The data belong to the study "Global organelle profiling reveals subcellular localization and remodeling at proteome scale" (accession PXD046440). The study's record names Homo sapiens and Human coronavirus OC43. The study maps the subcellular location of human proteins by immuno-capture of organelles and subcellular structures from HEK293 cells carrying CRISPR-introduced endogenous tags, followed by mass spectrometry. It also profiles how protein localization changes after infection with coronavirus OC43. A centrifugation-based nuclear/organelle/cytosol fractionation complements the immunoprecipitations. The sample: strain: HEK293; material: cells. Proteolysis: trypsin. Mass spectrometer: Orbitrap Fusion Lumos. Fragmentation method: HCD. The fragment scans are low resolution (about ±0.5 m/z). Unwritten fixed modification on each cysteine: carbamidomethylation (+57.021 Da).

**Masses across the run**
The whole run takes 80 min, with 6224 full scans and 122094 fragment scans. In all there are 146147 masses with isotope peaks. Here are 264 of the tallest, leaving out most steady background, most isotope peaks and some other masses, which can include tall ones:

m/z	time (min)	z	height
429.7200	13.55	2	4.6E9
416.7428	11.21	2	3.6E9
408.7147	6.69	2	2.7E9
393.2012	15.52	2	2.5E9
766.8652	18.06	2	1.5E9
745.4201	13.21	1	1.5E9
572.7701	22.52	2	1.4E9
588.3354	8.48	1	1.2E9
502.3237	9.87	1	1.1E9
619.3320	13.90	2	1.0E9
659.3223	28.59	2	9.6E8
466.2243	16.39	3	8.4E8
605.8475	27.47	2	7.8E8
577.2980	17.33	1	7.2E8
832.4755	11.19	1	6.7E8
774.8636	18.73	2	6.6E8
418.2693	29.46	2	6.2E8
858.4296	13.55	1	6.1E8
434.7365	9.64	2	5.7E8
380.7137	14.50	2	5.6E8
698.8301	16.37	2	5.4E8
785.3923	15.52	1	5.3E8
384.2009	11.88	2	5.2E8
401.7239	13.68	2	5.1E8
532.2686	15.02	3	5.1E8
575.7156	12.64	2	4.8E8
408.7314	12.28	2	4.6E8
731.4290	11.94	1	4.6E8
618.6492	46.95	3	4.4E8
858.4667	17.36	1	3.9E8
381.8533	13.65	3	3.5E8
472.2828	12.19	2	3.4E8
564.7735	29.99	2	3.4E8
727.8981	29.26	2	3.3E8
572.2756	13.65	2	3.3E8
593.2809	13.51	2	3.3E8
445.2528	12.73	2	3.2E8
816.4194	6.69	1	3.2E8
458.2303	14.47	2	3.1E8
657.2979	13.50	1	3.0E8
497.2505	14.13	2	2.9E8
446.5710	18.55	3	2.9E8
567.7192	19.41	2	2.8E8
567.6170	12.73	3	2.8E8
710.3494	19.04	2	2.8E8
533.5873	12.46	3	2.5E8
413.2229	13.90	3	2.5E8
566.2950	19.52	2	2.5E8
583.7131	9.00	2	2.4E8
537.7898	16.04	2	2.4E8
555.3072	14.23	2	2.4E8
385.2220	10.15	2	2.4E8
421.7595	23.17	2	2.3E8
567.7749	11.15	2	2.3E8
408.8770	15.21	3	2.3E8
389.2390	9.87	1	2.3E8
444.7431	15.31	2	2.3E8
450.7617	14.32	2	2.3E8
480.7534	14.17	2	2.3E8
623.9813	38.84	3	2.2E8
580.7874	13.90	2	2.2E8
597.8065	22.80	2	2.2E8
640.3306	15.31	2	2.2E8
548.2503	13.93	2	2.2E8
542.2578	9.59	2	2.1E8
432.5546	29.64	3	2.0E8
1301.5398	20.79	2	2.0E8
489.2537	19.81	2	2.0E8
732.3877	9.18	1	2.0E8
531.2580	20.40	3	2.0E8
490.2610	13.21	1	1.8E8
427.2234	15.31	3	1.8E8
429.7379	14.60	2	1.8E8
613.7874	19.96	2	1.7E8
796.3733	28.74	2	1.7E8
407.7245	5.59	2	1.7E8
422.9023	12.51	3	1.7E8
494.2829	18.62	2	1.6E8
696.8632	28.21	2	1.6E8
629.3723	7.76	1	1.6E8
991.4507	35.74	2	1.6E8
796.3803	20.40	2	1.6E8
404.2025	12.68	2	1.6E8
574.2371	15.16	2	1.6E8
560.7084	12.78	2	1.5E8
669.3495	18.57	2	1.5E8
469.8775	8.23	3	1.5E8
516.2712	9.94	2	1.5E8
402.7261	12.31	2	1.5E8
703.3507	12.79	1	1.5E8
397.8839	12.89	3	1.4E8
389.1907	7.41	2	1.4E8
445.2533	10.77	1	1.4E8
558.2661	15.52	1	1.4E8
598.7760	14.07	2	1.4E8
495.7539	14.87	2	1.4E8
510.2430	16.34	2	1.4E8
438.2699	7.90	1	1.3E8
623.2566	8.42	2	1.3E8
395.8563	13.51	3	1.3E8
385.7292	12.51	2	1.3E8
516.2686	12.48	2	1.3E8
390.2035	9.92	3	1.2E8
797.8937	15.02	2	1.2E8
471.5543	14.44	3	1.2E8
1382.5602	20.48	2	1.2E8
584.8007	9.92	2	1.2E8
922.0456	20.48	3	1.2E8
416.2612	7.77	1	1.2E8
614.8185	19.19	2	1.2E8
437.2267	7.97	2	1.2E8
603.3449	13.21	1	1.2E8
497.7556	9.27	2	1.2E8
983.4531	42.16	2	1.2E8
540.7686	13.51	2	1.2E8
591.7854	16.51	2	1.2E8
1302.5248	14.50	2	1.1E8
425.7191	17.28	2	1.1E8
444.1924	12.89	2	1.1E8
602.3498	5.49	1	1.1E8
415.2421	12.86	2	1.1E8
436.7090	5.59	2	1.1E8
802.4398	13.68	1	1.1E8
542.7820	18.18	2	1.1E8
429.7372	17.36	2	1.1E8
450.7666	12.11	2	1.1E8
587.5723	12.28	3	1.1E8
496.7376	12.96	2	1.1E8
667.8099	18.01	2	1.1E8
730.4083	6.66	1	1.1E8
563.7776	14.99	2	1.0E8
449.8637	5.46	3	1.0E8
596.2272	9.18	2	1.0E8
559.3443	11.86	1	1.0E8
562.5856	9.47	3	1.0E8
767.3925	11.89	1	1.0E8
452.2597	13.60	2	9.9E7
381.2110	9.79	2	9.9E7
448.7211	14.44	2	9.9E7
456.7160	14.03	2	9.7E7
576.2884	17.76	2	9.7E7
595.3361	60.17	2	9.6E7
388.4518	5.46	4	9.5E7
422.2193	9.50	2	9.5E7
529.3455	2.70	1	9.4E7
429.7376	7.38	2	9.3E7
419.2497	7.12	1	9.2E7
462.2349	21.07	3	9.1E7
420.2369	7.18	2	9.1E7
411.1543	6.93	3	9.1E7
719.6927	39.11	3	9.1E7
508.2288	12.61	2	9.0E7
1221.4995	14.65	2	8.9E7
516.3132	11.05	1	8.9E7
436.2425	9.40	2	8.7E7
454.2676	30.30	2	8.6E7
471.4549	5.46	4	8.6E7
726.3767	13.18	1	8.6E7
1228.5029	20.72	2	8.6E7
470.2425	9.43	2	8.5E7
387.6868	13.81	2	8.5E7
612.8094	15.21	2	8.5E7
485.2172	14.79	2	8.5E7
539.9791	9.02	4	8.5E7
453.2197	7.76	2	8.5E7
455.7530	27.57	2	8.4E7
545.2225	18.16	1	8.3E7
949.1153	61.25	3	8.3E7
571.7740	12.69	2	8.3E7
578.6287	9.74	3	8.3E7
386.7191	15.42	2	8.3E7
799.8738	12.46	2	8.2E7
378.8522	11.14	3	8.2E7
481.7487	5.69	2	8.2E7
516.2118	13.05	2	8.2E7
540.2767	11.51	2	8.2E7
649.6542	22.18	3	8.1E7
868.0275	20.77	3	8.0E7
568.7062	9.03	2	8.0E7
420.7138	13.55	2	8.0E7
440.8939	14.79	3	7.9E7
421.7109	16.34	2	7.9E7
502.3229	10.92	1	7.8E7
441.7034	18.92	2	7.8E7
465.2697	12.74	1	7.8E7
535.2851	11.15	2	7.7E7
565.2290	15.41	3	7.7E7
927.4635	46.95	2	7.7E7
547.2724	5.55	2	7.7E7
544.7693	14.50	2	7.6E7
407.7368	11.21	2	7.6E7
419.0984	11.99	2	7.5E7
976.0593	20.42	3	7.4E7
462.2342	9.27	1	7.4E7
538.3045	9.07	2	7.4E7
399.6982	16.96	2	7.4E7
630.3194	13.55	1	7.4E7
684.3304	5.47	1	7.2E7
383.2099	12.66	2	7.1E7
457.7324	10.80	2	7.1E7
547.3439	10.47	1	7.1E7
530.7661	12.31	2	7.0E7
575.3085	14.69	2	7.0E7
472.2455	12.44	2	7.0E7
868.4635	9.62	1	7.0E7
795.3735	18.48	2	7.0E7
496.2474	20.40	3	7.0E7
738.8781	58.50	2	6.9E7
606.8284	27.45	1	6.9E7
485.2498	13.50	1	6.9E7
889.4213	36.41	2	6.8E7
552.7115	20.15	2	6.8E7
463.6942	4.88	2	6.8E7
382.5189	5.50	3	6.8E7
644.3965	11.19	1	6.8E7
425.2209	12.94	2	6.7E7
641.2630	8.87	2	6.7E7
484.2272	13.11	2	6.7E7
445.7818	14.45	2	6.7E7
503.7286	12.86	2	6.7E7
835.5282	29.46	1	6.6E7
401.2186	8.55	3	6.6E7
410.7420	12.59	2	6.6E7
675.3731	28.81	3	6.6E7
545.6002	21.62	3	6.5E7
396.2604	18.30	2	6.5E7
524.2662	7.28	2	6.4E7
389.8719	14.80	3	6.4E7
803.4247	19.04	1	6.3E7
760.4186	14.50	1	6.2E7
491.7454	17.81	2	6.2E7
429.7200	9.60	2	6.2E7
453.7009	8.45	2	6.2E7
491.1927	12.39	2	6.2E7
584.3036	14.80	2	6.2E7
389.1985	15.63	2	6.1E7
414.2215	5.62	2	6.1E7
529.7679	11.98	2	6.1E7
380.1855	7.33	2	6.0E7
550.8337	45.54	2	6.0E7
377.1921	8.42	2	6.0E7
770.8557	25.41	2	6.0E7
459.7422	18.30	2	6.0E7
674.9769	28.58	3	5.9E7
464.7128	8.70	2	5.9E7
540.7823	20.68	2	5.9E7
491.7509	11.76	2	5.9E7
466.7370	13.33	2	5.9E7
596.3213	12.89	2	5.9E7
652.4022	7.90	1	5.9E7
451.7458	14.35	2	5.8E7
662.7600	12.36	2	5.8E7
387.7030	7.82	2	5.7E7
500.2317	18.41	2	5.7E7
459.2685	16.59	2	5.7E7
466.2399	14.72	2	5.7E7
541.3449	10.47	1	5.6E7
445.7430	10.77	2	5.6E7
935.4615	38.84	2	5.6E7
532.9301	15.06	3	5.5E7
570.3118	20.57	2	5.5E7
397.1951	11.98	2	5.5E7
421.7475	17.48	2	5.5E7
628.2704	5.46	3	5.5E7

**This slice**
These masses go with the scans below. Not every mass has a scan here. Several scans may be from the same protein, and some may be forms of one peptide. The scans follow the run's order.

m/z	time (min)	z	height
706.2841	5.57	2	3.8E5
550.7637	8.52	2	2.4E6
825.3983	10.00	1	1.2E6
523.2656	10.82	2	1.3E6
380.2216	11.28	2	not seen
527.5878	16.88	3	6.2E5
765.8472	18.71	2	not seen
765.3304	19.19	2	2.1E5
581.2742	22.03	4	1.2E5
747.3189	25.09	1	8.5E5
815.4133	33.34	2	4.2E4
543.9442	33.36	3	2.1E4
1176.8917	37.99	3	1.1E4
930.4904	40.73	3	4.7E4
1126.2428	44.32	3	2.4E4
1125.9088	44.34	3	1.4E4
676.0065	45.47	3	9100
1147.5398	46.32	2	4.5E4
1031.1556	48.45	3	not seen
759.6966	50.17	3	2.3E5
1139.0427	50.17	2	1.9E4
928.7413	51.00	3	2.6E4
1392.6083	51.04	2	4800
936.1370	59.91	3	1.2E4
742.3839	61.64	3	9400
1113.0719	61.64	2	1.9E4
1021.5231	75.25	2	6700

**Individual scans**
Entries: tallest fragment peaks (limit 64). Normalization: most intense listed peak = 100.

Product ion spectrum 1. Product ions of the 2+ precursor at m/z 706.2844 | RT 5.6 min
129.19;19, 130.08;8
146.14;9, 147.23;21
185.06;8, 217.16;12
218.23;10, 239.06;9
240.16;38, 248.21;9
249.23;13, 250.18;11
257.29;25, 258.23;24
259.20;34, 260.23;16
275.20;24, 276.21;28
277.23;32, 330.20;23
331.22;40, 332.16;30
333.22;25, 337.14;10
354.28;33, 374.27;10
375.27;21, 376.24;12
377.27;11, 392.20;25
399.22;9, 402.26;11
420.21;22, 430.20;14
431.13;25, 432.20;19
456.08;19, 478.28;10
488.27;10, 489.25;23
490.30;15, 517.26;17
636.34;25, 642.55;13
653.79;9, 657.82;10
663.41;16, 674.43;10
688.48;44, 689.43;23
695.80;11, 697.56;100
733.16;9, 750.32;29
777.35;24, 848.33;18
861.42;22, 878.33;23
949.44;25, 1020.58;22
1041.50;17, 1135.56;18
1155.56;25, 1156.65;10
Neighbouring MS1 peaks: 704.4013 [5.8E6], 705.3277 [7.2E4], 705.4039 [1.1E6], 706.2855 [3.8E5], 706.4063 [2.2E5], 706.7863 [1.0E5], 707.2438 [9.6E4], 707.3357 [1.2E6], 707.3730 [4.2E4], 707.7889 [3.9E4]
What each peak is:
129.19	y1-H2O
147.23	y1
217.16	y2-NH3
249.23	a2
259.20	b2-H2O
277.23	b2
331.22	y3-H2O
374.27	b3-H2O
392.20	b3
478.28	y4
663.41	y6
697.56	precursor-H2O++
777.35	y7
848.33	y8
949.44	y9
1020.58	y10
1135.56	y11
Sequence: M(ox)EDATANGQEDSK (confidence 99%)
Source protein: Solute carrier family 26 member 6 (SLC26A6, Q9BXS9)

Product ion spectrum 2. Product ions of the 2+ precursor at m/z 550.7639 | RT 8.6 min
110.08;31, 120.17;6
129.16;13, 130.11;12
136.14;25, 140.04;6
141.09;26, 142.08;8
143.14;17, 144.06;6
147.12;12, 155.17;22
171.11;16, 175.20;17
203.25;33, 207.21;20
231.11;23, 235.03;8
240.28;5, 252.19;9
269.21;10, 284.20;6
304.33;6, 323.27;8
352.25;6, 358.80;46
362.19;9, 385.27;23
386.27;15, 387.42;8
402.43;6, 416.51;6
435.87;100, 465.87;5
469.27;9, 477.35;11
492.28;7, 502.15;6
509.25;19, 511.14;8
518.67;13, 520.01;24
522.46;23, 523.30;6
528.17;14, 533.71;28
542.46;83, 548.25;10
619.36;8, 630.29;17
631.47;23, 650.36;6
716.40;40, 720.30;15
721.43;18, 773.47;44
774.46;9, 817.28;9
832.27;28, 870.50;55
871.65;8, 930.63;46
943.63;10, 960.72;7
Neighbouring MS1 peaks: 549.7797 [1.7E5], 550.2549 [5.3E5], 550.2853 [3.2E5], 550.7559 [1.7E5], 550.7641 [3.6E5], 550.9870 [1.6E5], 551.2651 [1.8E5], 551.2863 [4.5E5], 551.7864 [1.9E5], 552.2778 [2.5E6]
What each peak is:
129.16	y1-H2O
147.12	y1
203.25	a2
231.11	b2
358.80	y7++
362.19	y3
385.27	b4
435.87	y9++
477.35	y4
548.25	y5
619.36	y6
716.40	y7
721.43	b8-H2O
773.47	y8
774.46	y8 isotope
870.50	y9
871.65	y9 isotope
Sequence: TEPGPAADSQK (confidence 99%)
Source protein: RBPJ-interacting and tubulin-associated protein 1 (RITA1, Q96K30)

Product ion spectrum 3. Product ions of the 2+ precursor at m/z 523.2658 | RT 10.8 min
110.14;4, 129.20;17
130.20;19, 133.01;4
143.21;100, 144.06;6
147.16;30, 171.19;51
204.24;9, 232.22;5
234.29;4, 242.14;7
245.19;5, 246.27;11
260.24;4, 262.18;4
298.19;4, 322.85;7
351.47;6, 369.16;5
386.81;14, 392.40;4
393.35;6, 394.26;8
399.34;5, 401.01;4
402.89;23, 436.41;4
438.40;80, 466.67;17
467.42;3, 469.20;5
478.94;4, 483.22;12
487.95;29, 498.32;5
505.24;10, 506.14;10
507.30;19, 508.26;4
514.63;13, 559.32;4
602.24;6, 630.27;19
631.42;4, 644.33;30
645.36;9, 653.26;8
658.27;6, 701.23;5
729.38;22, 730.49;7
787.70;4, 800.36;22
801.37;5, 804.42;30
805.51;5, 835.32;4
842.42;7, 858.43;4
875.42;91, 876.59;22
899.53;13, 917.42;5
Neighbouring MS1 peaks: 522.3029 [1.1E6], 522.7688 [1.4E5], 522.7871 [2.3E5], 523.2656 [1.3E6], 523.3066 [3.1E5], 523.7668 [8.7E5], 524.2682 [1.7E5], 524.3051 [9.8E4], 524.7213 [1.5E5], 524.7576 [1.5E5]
What each peak is:
110.14	H immonium
129.20	y1-H2O
130.20	y1-NH3
143.21	a2
147.16	y1
171.19	b2
242.14	b3
246.27	y2
322.85	y5++
393.35	y3
402.89	y6++
438.40	y7++
487.95	y8++
507.30	y4
508.26	y4 isotope
514.63	precursor-H2O++
644.33	y5
645.36	y5 isotope
653.26	b6
800.36	b7
801.37	b7 isotope
804.42	y6
805.51	y6 isotope
858.43	y7-NH3
875.42	y7
876.59	y7 isotope
899.53	b8
Sequence: AVACHNFVK (confidence 99%)
Source protein: Protein FAM204A (FAM204A, Q9H8W3)

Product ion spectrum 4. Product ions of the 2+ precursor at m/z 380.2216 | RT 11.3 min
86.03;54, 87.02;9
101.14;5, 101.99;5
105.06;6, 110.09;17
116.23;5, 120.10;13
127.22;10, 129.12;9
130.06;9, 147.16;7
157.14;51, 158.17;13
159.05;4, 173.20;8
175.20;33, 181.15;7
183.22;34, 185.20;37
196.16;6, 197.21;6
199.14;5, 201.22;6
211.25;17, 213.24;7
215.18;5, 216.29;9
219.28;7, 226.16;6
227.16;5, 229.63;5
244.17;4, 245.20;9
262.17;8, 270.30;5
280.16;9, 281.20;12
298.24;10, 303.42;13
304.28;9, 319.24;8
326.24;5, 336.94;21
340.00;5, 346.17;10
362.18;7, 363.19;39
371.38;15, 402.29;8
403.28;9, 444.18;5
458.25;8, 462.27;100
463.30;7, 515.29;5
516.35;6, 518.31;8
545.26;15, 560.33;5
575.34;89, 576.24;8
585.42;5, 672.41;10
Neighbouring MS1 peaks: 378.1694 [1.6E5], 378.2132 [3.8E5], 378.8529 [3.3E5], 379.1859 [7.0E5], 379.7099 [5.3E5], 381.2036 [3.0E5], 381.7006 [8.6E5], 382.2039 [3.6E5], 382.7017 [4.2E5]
What each peak is:
86.03	L/I immonium
157.14	a2
175.20	y1
185.20	b2
244.17	y2-H2O
245.20	y2-NH3
262.17	y2
280.16	b3-H2O
298.24	b3
336.94	y6++
346.17	y3-NH3
363.19	y3
371.38	precursor-H2O++
444.18	y4-H2O
462.27	y4
463.30	y4 isotope
575.34	y5
576.24	y5 isotope
585.42	b6
672.41	y6
Sequence: SPLVTSR (confidence 99%)
Source protein: RBPJ-interacting and tubulin-associated protein 1 (RITA1, Q96K30)

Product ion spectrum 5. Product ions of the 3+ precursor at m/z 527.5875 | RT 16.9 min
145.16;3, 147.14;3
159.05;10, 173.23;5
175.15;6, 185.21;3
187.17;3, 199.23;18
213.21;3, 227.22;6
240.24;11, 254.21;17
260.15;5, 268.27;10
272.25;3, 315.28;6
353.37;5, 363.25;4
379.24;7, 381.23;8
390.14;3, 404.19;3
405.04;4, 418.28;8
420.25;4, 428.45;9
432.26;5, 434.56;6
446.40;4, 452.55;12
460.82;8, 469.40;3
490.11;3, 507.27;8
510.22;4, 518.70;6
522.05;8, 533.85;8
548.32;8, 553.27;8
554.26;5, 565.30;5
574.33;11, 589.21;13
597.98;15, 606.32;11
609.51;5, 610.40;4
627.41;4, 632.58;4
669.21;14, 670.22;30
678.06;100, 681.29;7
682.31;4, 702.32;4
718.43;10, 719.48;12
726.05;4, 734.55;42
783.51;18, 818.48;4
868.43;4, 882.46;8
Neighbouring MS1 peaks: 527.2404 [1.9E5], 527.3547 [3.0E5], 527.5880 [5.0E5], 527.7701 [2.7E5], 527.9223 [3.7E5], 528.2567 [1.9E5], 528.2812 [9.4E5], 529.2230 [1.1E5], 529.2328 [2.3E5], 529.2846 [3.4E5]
What each peak is:
175.15	y1
363.25	b3
420.25	y4
428.45	y8++
432.26	b7++
452.55	y12+++ or b8-NH3++
460.82	b8++
548.32	y5
678.06	y12++
718.43	y7
Sequence: (pyro)-QNHYTVHGLQSGTR (confidence 98%)
Source protein: Probable E3 ubiquitin-protein ligase MID2 (MID2, Q9UJV3)

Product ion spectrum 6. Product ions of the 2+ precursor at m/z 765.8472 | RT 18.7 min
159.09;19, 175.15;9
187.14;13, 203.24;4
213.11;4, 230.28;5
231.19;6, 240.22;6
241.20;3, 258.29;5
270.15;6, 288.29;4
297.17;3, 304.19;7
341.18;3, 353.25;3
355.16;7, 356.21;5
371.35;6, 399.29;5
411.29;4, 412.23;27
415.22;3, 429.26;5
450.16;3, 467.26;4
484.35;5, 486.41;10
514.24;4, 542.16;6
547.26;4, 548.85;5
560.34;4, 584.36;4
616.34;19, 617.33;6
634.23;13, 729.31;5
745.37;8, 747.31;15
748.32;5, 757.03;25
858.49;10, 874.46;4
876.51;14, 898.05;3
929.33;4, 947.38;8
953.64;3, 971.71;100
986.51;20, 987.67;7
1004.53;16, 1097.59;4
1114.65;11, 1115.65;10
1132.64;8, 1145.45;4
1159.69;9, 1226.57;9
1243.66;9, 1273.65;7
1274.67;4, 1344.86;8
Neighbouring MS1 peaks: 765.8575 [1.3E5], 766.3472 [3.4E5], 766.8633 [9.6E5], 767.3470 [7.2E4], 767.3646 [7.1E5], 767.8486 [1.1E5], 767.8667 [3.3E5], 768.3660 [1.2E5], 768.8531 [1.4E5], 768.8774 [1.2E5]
What each peak is:
175.15	y1
230.28	a2
240.22	b2-H2O
258.29	b2
355.16	b3-NH3
411.29	b4-H2O
412.23	b4-NH3
429.26	b4
486.41	y9++
542.16	b5-H2O
560.34	b5
616.34	y6
617.33	y6 isotope
745.37	y7
757.03	precursor-H2O++
874.46	y8
953.64	y9-H2O
971.71	y9
1159.69	y11
1273.65	y12
1274.67	y12 isotope
Sequence: QENGMPEEPATTAR (confidence 99%)
Source protein: Serine/threonine-protein kinase PAK 4 (PAK4, O96013)

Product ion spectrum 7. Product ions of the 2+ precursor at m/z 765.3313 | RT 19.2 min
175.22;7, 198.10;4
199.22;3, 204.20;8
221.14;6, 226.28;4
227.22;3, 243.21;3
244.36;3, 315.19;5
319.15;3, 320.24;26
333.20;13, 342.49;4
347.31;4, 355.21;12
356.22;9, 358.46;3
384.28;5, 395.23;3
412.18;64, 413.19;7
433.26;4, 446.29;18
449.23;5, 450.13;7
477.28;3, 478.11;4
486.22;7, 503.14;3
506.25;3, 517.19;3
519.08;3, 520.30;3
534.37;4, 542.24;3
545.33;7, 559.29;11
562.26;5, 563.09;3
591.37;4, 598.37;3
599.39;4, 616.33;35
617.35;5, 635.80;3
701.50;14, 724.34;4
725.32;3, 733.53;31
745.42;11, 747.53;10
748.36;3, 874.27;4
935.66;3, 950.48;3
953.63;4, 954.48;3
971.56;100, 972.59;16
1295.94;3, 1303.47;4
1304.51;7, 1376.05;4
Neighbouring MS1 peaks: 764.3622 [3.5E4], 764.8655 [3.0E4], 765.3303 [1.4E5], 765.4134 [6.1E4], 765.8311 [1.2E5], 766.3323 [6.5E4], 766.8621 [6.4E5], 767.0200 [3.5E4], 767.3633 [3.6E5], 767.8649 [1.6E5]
Relative to scan 6, the neutral mass is about 1.03 Da lighter. Recurring here: that scan's y1, y6, y7 and y9.
What each peak is:
175.22	y1
347.31	y3
355.21	b3
384.28	a4
395.23	b4-NH3
412.18	b4
413.19	b4 isotope
542.24	b5-NH3
559.29	b5
598.37	y6-H2O
599.39	y6-NH3
616.33	y6
617.35	y6 isotope
745.42	y7
953.63	y9-H2O
971.56	y9
972.59	y9 isotope
Sequence: (pyro)-QENGM(ox)PEEPATTAR (confidence 99%)
Source protein: Serine/threonine-protein kinase PAK 4 (PAK4, O96013)

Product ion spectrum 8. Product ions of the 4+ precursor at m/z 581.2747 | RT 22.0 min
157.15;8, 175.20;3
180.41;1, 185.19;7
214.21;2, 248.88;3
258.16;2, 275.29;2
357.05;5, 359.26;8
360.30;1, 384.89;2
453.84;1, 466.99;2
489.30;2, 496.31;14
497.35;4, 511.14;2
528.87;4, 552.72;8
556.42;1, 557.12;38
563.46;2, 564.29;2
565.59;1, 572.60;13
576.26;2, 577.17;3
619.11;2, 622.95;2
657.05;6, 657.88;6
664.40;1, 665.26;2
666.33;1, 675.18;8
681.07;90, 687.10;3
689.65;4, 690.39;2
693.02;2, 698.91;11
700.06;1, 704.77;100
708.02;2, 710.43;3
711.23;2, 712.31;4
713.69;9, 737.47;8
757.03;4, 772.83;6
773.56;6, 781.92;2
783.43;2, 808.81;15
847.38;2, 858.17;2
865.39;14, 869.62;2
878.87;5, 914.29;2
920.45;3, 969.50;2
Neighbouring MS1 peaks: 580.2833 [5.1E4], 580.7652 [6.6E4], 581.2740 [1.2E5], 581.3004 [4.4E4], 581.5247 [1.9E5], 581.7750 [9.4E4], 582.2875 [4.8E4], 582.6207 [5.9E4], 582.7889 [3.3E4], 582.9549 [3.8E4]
What each peak is: nothing assigned
Sequence: unassigned

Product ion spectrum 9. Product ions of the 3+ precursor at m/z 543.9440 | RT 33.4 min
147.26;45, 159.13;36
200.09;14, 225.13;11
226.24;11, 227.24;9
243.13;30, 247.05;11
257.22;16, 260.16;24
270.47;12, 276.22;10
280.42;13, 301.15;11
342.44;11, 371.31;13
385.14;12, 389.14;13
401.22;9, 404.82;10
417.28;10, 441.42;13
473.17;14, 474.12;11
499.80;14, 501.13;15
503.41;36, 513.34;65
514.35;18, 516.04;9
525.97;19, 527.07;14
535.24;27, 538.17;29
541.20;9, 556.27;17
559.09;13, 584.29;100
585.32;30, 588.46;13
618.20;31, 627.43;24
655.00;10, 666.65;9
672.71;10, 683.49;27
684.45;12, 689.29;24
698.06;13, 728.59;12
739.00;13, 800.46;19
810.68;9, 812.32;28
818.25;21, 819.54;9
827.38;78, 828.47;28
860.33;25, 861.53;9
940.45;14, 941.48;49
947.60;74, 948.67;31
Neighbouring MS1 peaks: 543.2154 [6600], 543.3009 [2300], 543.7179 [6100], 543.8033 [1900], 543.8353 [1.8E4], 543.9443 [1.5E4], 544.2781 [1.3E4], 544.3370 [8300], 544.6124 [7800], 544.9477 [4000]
What each peak is:
147.26	y1
159.13	W immonium
257.22	b4++
276.22	y2
342.44	b6++
371.31	y3-H2O
385.14	b3
389.14	y3
503.41	y4
513.34	b4
514.35	b4 isotope
538.17	precursor-H2O+++
584.29	b5
585.32	b5 isotope
683.49	b6
684.45	b6 isotope
689.29	y5
812.32	b7
818.25	y6
941.48	b8
947.60	y7
948.67	y7 isotope
Sequence: RIDQAVEEWNIEK (confidence 99%)
Source protein: Protein FAM204A (FAM204A, Q9H8W3)

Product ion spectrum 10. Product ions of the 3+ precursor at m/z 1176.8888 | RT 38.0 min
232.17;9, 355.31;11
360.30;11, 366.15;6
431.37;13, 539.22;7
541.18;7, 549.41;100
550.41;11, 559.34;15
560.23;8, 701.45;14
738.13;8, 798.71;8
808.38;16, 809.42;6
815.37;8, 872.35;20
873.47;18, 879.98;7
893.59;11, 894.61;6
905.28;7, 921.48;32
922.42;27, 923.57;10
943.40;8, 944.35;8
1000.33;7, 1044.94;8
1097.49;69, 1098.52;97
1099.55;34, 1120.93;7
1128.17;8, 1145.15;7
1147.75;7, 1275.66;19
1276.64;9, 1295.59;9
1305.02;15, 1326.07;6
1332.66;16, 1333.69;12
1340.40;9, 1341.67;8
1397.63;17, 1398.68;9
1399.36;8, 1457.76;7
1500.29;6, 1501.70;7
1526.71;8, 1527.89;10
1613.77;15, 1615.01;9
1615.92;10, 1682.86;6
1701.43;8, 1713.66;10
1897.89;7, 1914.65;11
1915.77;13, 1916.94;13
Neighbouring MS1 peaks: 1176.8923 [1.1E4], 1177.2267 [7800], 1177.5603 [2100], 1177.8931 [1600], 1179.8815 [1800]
What each peak is:
232.17	y2
360.30	y4
431.37	y5
541.18	y7-H2O
549.41	y15++ or b5-H2O
559.34	y7
701.45	y9
808.38	b16++
815.37	y11
872.35	y12
943.40	y13
1000.33	y14
1097.49	y15
1098.52	y27++
1147.75	b11
1340.40	y18
1397.63	y19
1398.68	y19 isotope
1501.70	b15
1526.71	y20
1613.77	b37++
1897.89	y24-NH3
1914.65	y24
1915.77	y24 isotope
Sequence: ESPRPLQ(deam)LPGAEGPAISDGEEGGGEPGAGGGAAGAAGAGR (confidence 45%); ESPRPLQLPGAEGPAISDGEEGGGEPGAGGGAAGAAGAGR picked at isotope +1 (confidence 40%)
Source protein: La-related protein 1 (LARP1, Q6PKG0)

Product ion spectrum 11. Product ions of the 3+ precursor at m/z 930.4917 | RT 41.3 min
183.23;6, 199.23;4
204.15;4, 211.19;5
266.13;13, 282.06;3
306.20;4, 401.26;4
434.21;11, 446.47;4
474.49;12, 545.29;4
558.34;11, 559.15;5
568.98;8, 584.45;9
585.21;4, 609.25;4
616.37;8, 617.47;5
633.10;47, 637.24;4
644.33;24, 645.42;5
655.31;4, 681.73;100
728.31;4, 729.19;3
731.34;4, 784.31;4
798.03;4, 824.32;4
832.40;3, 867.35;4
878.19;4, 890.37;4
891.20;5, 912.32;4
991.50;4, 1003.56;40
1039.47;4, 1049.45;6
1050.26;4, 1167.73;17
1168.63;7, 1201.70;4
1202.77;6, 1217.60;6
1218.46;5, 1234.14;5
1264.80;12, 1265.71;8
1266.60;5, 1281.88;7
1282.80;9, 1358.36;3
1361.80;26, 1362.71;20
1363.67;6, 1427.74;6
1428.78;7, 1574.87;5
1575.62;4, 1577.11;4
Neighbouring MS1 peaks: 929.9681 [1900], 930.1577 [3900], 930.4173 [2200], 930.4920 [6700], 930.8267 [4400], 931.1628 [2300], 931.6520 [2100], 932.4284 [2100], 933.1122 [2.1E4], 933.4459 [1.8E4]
What each peak is:
199.23	a2
306.20	b3-H2O
584.45	y11++
633.10	y12++
637.24	b6-H2O
655.31	b6
681.73	y13++
784.31	b7
1003.56	y20++
1049.45	b10
1050.26	b10 isotope
1167.73	y11
1168.63	y11 isotope
1217.60	b12
1218.46	b12 isotope
1264.80	y12
1265.71	y12 isotope
1281.88	y25++
1361.80	y13
1362.71	y13 isotope
1427.74	b14
Sequence: EPPPAYEPPAPAPLPPPSAPSLQPSRK picked at isotope +1 (confidence 80%); EPPPAYEPPAPAPLPPPSAPSLQ(deam)PSRK (confidence 5%)
Source protein: Secretory carrier-associated membrane protein 3 (SCAMP3, O14828)

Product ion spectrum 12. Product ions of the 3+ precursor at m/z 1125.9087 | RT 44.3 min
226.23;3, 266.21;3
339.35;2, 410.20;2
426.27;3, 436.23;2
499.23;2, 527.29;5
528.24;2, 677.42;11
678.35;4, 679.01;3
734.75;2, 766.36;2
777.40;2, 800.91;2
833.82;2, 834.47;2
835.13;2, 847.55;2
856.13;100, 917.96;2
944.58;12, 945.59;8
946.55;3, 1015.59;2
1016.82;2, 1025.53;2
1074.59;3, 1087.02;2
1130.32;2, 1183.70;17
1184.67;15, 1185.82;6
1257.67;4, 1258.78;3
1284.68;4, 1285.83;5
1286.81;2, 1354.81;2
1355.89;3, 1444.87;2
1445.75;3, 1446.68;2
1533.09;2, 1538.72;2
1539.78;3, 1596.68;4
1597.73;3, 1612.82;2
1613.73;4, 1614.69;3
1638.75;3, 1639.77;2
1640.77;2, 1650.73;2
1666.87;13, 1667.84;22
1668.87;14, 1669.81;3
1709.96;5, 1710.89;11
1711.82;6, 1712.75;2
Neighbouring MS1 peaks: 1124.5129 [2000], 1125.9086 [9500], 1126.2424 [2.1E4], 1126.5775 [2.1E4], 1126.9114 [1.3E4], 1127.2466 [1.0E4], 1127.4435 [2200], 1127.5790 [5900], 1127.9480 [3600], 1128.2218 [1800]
What each peak is:
226.23	b3
339.35	y7++
410.20	b5
426.27	y4
677.42	y7
678.35	y7 isotope
847.55	y9
944.58	y10
945.59	y10 isotope
1015.59	y11
1183.70	y13
1184.67	y13 isotope
1257.67	b14
1258.78	b14 isotope
1284.68	y14
1354.81	b15
1444.87	y15
1612.82	y17
1666.87	b18
1709.96	y18
Sequence: GAPSPGVLGPHASEPQLAPPACTPAAPAVPGPPGPR (confidence 90%)
Source protein: Serine/threonine-protein kinase PAK 4 (PAK4, O96013)

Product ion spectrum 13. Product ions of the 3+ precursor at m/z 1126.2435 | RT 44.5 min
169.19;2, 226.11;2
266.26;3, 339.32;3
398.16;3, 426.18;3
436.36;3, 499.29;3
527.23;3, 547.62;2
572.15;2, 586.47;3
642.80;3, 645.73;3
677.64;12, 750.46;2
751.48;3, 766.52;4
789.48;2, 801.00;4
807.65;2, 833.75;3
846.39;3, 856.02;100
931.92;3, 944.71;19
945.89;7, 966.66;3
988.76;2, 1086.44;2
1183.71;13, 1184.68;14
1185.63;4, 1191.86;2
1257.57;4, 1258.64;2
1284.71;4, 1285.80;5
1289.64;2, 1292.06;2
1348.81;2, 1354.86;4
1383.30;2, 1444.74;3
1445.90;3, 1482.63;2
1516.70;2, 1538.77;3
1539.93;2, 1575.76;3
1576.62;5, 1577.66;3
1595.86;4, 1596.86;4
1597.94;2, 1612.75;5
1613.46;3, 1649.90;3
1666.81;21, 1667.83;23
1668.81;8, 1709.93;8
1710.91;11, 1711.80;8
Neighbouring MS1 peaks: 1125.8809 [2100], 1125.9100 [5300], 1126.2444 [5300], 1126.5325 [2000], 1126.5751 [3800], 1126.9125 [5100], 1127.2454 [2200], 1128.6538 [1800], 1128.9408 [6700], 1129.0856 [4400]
What each peak is:
226.11	b3
339.32	y7++
426.18	y4
677.64	y7 or b15++
944.71	y10
945.89	y10 isotope
966.66	b21++
1183.71	y13
1257.57	b14
1258.64	b14 isotope
1284.71	y14
1354.86	b15
1444.74	y15
1482.63	b16
1575.76	y33++
1612.75	y17
1649.90	b18-NH3
1666.81	b18
1667.83	b18 isotope
1709.93	y18
Sequence: GAPSPGVLGPHASEPQLAPPACTPAAPAVPGPPGPR picked at isotope +1 (confidence 30%); GAPSPGVLGPHASEPQ(deam)LAPPACTPAAPAVPGPPGPR (confidence 5%)
Source protein: Serine/threonine-protein kinase PAK 4 (PAK4, O96013), if the peptide is right

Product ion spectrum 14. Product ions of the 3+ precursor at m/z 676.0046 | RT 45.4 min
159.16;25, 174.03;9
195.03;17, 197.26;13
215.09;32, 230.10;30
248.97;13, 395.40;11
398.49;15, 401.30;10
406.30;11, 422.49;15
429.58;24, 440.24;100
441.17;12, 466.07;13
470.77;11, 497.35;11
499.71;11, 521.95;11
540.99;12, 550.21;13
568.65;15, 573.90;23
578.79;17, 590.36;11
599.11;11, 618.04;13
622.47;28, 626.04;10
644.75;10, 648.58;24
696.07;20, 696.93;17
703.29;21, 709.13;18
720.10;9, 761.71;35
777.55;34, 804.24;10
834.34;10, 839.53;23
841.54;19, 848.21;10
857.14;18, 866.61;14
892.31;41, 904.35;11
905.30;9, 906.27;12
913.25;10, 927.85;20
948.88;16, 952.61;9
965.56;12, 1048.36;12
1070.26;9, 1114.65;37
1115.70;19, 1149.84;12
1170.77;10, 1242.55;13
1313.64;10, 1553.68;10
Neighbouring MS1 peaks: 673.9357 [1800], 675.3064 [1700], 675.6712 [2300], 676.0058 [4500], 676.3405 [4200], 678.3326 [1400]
What each peak is:
215.09	a2
440.24	y4
441.17	y4 isotope
622.47	y11++
696.07	y12++
777.55	y13++
839.53	b7
841.54	y14++ or y7-NH3
892.31	y15++
948.88	y16++
1553.68	y13
Sequence: ELTQYFGVNDRFDPPVK picked at isotope +1 (confidence 85%); ELTQ(deam)YFGVNDRFDPPVK (confidence 10%)
Source protein: Protein FAM204A (FAM204A, Q9H8W3)

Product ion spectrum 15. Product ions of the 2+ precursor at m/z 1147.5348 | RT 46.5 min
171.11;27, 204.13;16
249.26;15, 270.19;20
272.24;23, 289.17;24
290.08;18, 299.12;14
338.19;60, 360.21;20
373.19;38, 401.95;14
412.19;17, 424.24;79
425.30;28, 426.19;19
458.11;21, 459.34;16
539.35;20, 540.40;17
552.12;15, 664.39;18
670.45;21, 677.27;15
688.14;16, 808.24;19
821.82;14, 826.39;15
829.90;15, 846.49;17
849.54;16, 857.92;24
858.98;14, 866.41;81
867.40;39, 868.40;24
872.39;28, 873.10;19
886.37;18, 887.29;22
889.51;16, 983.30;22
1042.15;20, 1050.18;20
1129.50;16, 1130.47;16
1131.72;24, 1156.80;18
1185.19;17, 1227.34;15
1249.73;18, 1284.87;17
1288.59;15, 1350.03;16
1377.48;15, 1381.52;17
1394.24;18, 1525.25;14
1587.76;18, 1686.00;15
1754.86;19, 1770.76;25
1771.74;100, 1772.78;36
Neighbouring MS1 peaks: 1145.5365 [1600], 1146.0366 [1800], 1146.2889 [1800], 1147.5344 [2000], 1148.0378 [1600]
What each peak is:
249.26	a2
289.17	y2
424.24	b3
425.30	b3 isotope
426.19	y3
539.35	y4
866.41	y7
867.40	y7 isotope
886.37	y16++
1587.76	y14
1771.74	y16
1772.78	y16 isotope
Sequence: YIM(ox)VPSGN(deam)MGVFDPTEIHNR (confidence 55%)
Source protein: Protein cornichon homolog 4 (CNIH4, Q9P003), if the peptide is right

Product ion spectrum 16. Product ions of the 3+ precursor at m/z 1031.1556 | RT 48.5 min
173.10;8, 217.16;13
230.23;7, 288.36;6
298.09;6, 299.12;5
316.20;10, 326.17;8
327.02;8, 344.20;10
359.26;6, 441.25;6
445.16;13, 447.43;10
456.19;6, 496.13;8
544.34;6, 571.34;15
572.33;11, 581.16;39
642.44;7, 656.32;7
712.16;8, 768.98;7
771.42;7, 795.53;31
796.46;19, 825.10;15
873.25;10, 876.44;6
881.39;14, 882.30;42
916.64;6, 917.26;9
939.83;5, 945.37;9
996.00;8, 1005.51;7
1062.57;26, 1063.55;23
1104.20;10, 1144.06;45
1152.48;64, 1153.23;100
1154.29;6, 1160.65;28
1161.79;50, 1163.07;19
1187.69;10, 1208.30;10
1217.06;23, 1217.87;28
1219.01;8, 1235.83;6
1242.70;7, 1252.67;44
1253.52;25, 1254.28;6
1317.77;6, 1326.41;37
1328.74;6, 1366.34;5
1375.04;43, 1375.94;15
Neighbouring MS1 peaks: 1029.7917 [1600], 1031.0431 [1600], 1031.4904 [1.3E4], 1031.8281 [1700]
What each peak is:
173.10	b2
230.23	b3
316.20	a4
326.17	b4-H2O
344.20	b4
359.26	y3
441.25	b5
447.43	y7++
571.34	b6-NH3
581.16	y10++
768.98	y20+++
825.10	y14++
876.44	y7-NH3
882.30	y15++
939.83	y16++
996.00	y17++
1104.20	y19++
1152.48	y20++
1160.65	y10
1208.30	y21-H2O++
1217.06	y21++
1252.67	y22++
1326.41	y23++
1375.04	y24++
Sequence: DGGNPFAEPSELDNPFQ(deam)DPAVIQHRPSR (confidence 50%); DGGNPFAEPSELDNPFQDPAVIQ(deam)HRPSR (confidence 30%)
Source protein: Secretory carrier-associated membrane protein 3 (SCAMP3, O14828), if the peptide is right

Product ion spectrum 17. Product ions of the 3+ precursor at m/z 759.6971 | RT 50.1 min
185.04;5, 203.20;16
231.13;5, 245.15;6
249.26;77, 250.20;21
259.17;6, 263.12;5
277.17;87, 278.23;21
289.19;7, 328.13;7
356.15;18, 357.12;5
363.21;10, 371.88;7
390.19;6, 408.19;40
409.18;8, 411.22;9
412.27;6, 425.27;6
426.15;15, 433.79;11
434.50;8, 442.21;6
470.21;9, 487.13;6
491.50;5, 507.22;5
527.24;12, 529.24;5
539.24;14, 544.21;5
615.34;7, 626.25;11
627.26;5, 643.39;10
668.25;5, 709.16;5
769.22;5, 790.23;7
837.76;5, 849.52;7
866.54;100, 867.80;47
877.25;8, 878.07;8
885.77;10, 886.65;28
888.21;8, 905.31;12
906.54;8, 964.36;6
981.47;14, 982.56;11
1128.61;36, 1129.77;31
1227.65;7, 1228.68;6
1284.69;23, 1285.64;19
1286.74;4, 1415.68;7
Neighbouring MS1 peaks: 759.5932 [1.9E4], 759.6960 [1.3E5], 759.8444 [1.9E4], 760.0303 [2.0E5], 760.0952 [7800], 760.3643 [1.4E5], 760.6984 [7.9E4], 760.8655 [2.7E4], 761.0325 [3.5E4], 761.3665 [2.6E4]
What each peak is:
249.26	a2
259.17	b2-H2O
277.17	b2
289.19	y2
390.19	b3-H2O
408.19	b3
426.15	y3
433.79	y7++
491.50	y8++
507.22	b4
539.24	y4
668.25	y5
769.22	y6
849.52	y7-NH3
866.54	y7
885.77	y16++
981.47	y8
982.56	y8 isotope
1128.61	y9
1129.77	y9 isotope
1227.65	y10
1228.68	y10 isotope
1284.69	y11
1285.64	y11 isotope
1415.68	y12
Sequence: YIMVPSGNMGVFDPTEIHNR (confidence 99%)
Source protein: Protein cornichon homolog 4 (CNIH4, Q9P003)

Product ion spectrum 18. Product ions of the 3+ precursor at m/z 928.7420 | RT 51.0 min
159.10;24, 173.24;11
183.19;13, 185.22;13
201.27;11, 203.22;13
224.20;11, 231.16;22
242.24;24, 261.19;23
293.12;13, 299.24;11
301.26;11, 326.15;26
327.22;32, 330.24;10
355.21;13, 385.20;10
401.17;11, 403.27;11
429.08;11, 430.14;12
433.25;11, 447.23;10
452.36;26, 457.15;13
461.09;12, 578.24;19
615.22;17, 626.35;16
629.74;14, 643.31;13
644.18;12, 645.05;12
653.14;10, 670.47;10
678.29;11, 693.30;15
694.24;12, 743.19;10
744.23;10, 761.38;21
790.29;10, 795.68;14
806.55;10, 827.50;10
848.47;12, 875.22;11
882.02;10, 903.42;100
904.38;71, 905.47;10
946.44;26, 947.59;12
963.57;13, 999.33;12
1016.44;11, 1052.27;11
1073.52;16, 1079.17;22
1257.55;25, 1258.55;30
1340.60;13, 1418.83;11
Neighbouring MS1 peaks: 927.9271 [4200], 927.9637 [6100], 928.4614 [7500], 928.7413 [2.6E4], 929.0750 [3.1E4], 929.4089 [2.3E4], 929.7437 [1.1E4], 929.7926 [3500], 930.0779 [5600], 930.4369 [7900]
What each peak is:
159.10	W immonium
224.20	y3++
231.16	b2
261.19	y2
447.23	y3
452.36	y7++
461.09	b4
578.24	y4
693.30	y5
761.38	b7
903.42	y7
904.38	y7 isotope
946.44	b9
947.59	b9 isotope
1016.44	y8
1073.52	y9
1257.55	y11
Sequence: TETESNVNAYEECPSGIPIDMWNK (confidence 99%)
Source protein: Protein FAM204A (FAM204A, Q9H8W3)

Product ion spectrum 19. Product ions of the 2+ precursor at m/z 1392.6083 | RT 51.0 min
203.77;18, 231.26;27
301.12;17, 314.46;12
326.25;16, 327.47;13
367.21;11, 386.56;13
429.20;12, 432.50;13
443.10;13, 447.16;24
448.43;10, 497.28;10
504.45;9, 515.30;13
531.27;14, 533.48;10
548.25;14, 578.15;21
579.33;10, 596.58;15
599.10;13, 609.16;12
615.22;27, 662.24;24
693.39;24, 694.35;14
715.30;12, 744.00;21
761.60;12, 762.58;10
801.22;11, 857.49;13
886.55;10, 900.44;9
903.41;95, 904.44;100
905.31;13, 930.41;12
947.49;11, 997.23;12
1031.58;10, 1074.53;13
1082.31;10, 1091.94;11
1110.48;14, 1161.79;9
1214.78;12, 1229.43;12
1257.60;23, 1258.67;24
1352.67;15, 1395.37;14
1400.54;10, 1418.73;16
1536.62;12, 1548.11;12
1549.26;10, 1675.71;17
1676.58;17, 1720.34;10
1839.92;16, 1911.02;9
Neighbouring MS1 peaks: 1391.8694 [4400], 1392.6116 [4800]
The same neutral mass as scan 18, in a different charge state and at about the same time. The peaks in common include scan 18's y3, y4, y5, y7 and y11.
What each peak is:
429.20	y3-H2O
443.10	b4-H2O
447.16	y3
548.25	b5
578.15	y4
579.33	y4 isotope
662.24	b6
693.39	y5
694.35	y5 isotope
903.41	y7
1257.60	y11
1675.71	y14
1676.58	y14 isotope
Sequence: TETESNVNAYEECPSGIPIDMWNK (confidence 90%)
Source protein: Protein FAM204A (FAM204A, Q9H8W3)

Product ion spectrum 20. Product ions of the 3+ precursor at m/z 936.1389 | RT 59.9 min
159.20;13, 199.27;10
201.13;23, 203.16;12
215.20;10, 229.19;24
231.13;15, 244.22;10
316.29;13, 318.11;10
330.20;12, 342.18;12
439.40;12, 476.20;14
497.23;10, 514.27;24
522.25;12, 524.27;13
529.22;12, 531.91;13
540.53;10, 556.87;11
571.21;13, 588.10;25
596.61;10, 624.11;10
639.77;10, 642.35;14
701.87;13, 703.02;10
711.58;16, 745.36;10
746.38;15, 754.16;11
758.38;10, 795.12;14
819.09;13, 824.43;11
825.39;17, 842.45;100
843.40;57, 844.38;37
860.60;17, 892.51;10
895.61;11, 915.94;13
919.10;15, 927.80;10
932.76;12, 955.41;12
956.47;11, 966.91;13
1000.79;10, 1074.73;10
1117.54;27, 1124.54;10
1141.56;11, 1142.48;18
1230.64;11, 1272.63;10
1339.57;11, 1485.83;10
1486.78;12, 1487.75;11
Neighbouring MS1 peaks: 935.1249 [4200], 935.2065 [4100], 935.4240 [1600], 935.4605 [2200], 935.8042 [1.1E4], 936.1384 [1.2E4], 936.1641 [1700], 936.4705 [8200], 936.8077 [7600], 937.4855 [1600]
What each peak is:
439.40	b8++
497.23	y5-NH3
514.27	y5
524.27	b5
540.53	b10++
571.21	y6
701.87	b13-H2O++
745.36	y8
758.38	b14-H2O++
825.39	y9-NH3
842.45	y9
843.40	y9 isotope
955.41	y10
1074.73	b20++
1124.54	y12-NH3
1141.56	y12
1230.64	b24++
1272.63	y13
Sequence: EHGSLPQQTTLLDLMDALPSSGPAAQK picked at isotope +1 (confidence 85%)
Source protein: Epsin-2 (EPN2, O95208)

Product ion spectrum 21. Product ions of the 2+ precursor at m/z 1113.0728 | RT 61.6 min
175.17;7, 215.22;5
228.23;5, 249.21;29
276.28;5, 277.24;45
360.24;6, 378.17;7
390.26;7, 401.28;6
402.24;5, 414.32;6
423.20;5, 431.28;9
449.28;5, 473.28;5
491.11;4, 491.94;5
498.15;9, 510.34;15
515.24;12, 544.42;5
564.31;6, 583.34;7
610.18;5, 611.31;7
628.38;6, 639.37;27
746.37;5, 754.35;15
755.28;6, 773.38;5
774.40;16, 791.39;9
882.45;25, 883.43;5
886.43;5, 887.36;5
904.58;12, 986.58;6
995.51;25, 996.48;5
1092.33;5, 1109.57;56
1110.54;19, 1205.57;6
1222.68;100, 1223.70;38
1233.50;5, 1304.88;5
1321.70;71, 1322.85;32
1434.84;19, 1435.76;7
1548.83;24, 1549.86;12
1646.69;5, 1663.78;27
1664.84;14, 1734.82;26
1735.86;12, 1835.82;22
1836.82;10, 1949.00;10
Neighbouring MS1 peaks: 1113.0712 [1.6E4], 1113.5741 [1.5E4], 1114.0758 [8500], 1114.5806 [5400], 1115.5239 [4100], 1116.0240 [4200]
What each peak is:
175.17	y1
249.21	a2
276.28	y2
277.24	b2
390.26	b3
423.20	y3
473.28	b4-H2O
510.34	y4
544.42	b5-H2O
639.37	y5
754.35	y6
755.28	y6 isotope
773.38	b7-H2O
774.40	b7-NH3
791.39	b7
882.45	y7
883.43	y7 isotope
886.43	b8-H2O
887.36	b8-NH3
904.58	b8
986.58	b9-NH3
995.51	y8
996.48	y8 isotope
1109.57	y9
1110.54	y9 isotope
1205.57	y10-NH3
1222.68	y10
1223.70	y10 isotope
1321.70	y11
1322.85	y11 isotope
1434.84	y12
1435.76	y12 isotope
1548.83	y13
1549.86	y13 isotope
1663.78	y14
1664.84	y14 isotope
1734.82	y15
1735.86	y15 isotope
1835.82	y16
1836.82	y16 isotope
1949.00	y17
Sequence: IYLTADNLVLNLQDESFTR (confidence 99%)
Source protein: Prohibitin-2 (PHB2, Q99623)

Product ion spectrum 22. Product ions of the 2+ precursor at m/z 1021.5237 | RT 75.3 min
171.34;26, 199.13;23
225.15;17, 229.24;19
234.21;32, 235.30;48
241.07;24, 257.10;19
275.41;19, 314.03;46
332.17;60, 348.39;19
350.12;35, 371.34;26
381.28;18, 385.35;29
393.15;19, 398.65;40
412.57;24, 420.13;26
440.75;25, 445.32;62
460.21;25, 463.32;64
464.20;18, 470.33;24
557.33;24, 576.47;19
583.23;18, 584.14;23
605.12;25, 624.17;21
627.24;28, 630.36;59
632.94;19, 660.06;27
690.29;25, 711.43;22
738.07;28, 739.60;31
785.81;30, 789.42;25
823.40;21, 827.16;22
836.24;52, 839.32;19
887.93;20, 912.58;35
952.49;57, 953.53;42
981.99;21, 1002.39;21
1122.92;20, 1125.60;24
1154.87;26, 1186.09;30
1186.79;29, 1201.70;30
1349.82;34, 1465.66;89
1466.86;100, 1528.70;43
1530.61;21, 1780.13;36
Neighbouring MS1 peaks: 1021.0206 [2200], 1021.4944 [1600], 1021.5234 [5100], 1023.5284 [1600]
What each peak is: nothing assigned
Sequence: not identified

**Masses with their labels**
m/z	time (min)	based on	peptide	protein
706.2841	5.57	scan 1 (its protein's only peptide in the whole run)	M(ox)EDATANGQEDSK	SLC26A6 (rests on one peptide)
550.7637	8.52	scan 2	TEPGPAADSQK	RITA1
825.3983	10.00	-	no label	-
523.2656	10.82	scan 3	AVACHNFVK	FAM204A
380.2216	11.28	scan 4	SPLVTSR	RITA1
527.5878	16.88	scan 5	(pyro)-QNHYTVHGLQSGTR	MID2
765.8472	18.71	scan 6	QENGMPEEPATTAR	PAK4
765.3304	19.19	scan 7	(pyro)-QENGM(ox)PEEPATTAR	PAK4
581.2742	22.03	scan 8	no label	-
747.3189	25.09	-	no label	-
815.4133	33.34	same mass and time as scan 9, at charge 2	RIDQAVEEWNIEK	FAM204A
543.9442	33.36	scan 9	RIDQAVEEWNIEK	FAM204A
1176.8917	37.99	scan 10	ESPRPLQ(deam)LPGAEGPAISDGEEGGGEPGAGGGAAGAAGAGR (uncertain)	LARP1
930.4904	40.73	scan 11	EPPPAYEPPAPAPLPPPSAPSLQPSRK picked at isotope +1 (uncertain)	SCAMP3
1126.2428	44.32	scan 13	GAPSPGVLGPHASEPQLAPPACTPAAPAVPGPPGPR picked at isotope +1 (only a guess)	PAK4, if the peptide is right
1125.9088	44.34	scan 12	GAPSPGVLGPHASEPQLAPPACTPAAPAVPGPPGPR	PAK4
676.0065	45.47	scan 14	ELTQYFGVNDRFDPPVK picked at isotope +1	FAM204A
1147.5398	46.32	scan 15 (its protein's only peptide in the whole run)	YIM(ox)VPSGN(deam)MGVFDPTEIHNR (uncertain)	CNIH4, if the peptide is right (rests on one peptide)
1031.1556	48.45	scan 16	DGGNPFAEPSELDNPFQ(deam)DPAVIQHRPSR (only a guess)	SCAMP3, if the peptide is right
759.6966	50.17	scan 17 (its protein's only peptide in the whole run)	YIMVPSGNMGVFDPTEIHNR	CNIH4 (rests on one peptide)
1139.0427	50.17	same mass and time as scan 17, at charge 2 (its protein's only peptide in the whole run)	YIMVPSGNMGVFDPTEIHNR	CNIH4 (rests on one peptide)
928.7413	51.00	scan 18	TETESNVNAYEECPSGIPIDMWNK	FAM204A
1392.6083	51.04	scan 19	TETESNVNAYEECPSGIPIDMWNK	FAM204A
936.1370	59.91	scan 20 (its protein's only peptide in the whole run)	EHGSLPQQTTLLDLMDALPSSGPAAQK picked at isotope +1	EPN2 (rests on one peptide)
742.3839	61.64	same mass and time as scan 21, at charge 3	IYLTADNLVLNLQDESFTR	PHB2
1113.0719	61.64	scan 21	IYLTADNLVLNLQDESFTR	PHB2
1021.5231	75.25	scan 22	no label	-

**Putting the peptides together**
- Scans 2 and 4: 2 peptides of RBPJ-interacting and tubulin-associated protein 1 (RITA1, Q96K30). These scans cover residues 172-182 and 237-243 of its 269 residues.
- Scans 3, 9, 14, 18 and 19: 4 peptides of Protein FAM204A (FAM204A, Q9H8W3). These scans cover residues 56-79, 129-145, 157-169 and 189-197 of its 233 residues.
- Scans 6, 7 and 12: 2 peptides of Serine/threonine-protein kinase PAK 4 (PAK4, O96013). These scans cover residues 113-126 and 255-290 of its 591 residues. Scan 13 may belong here too.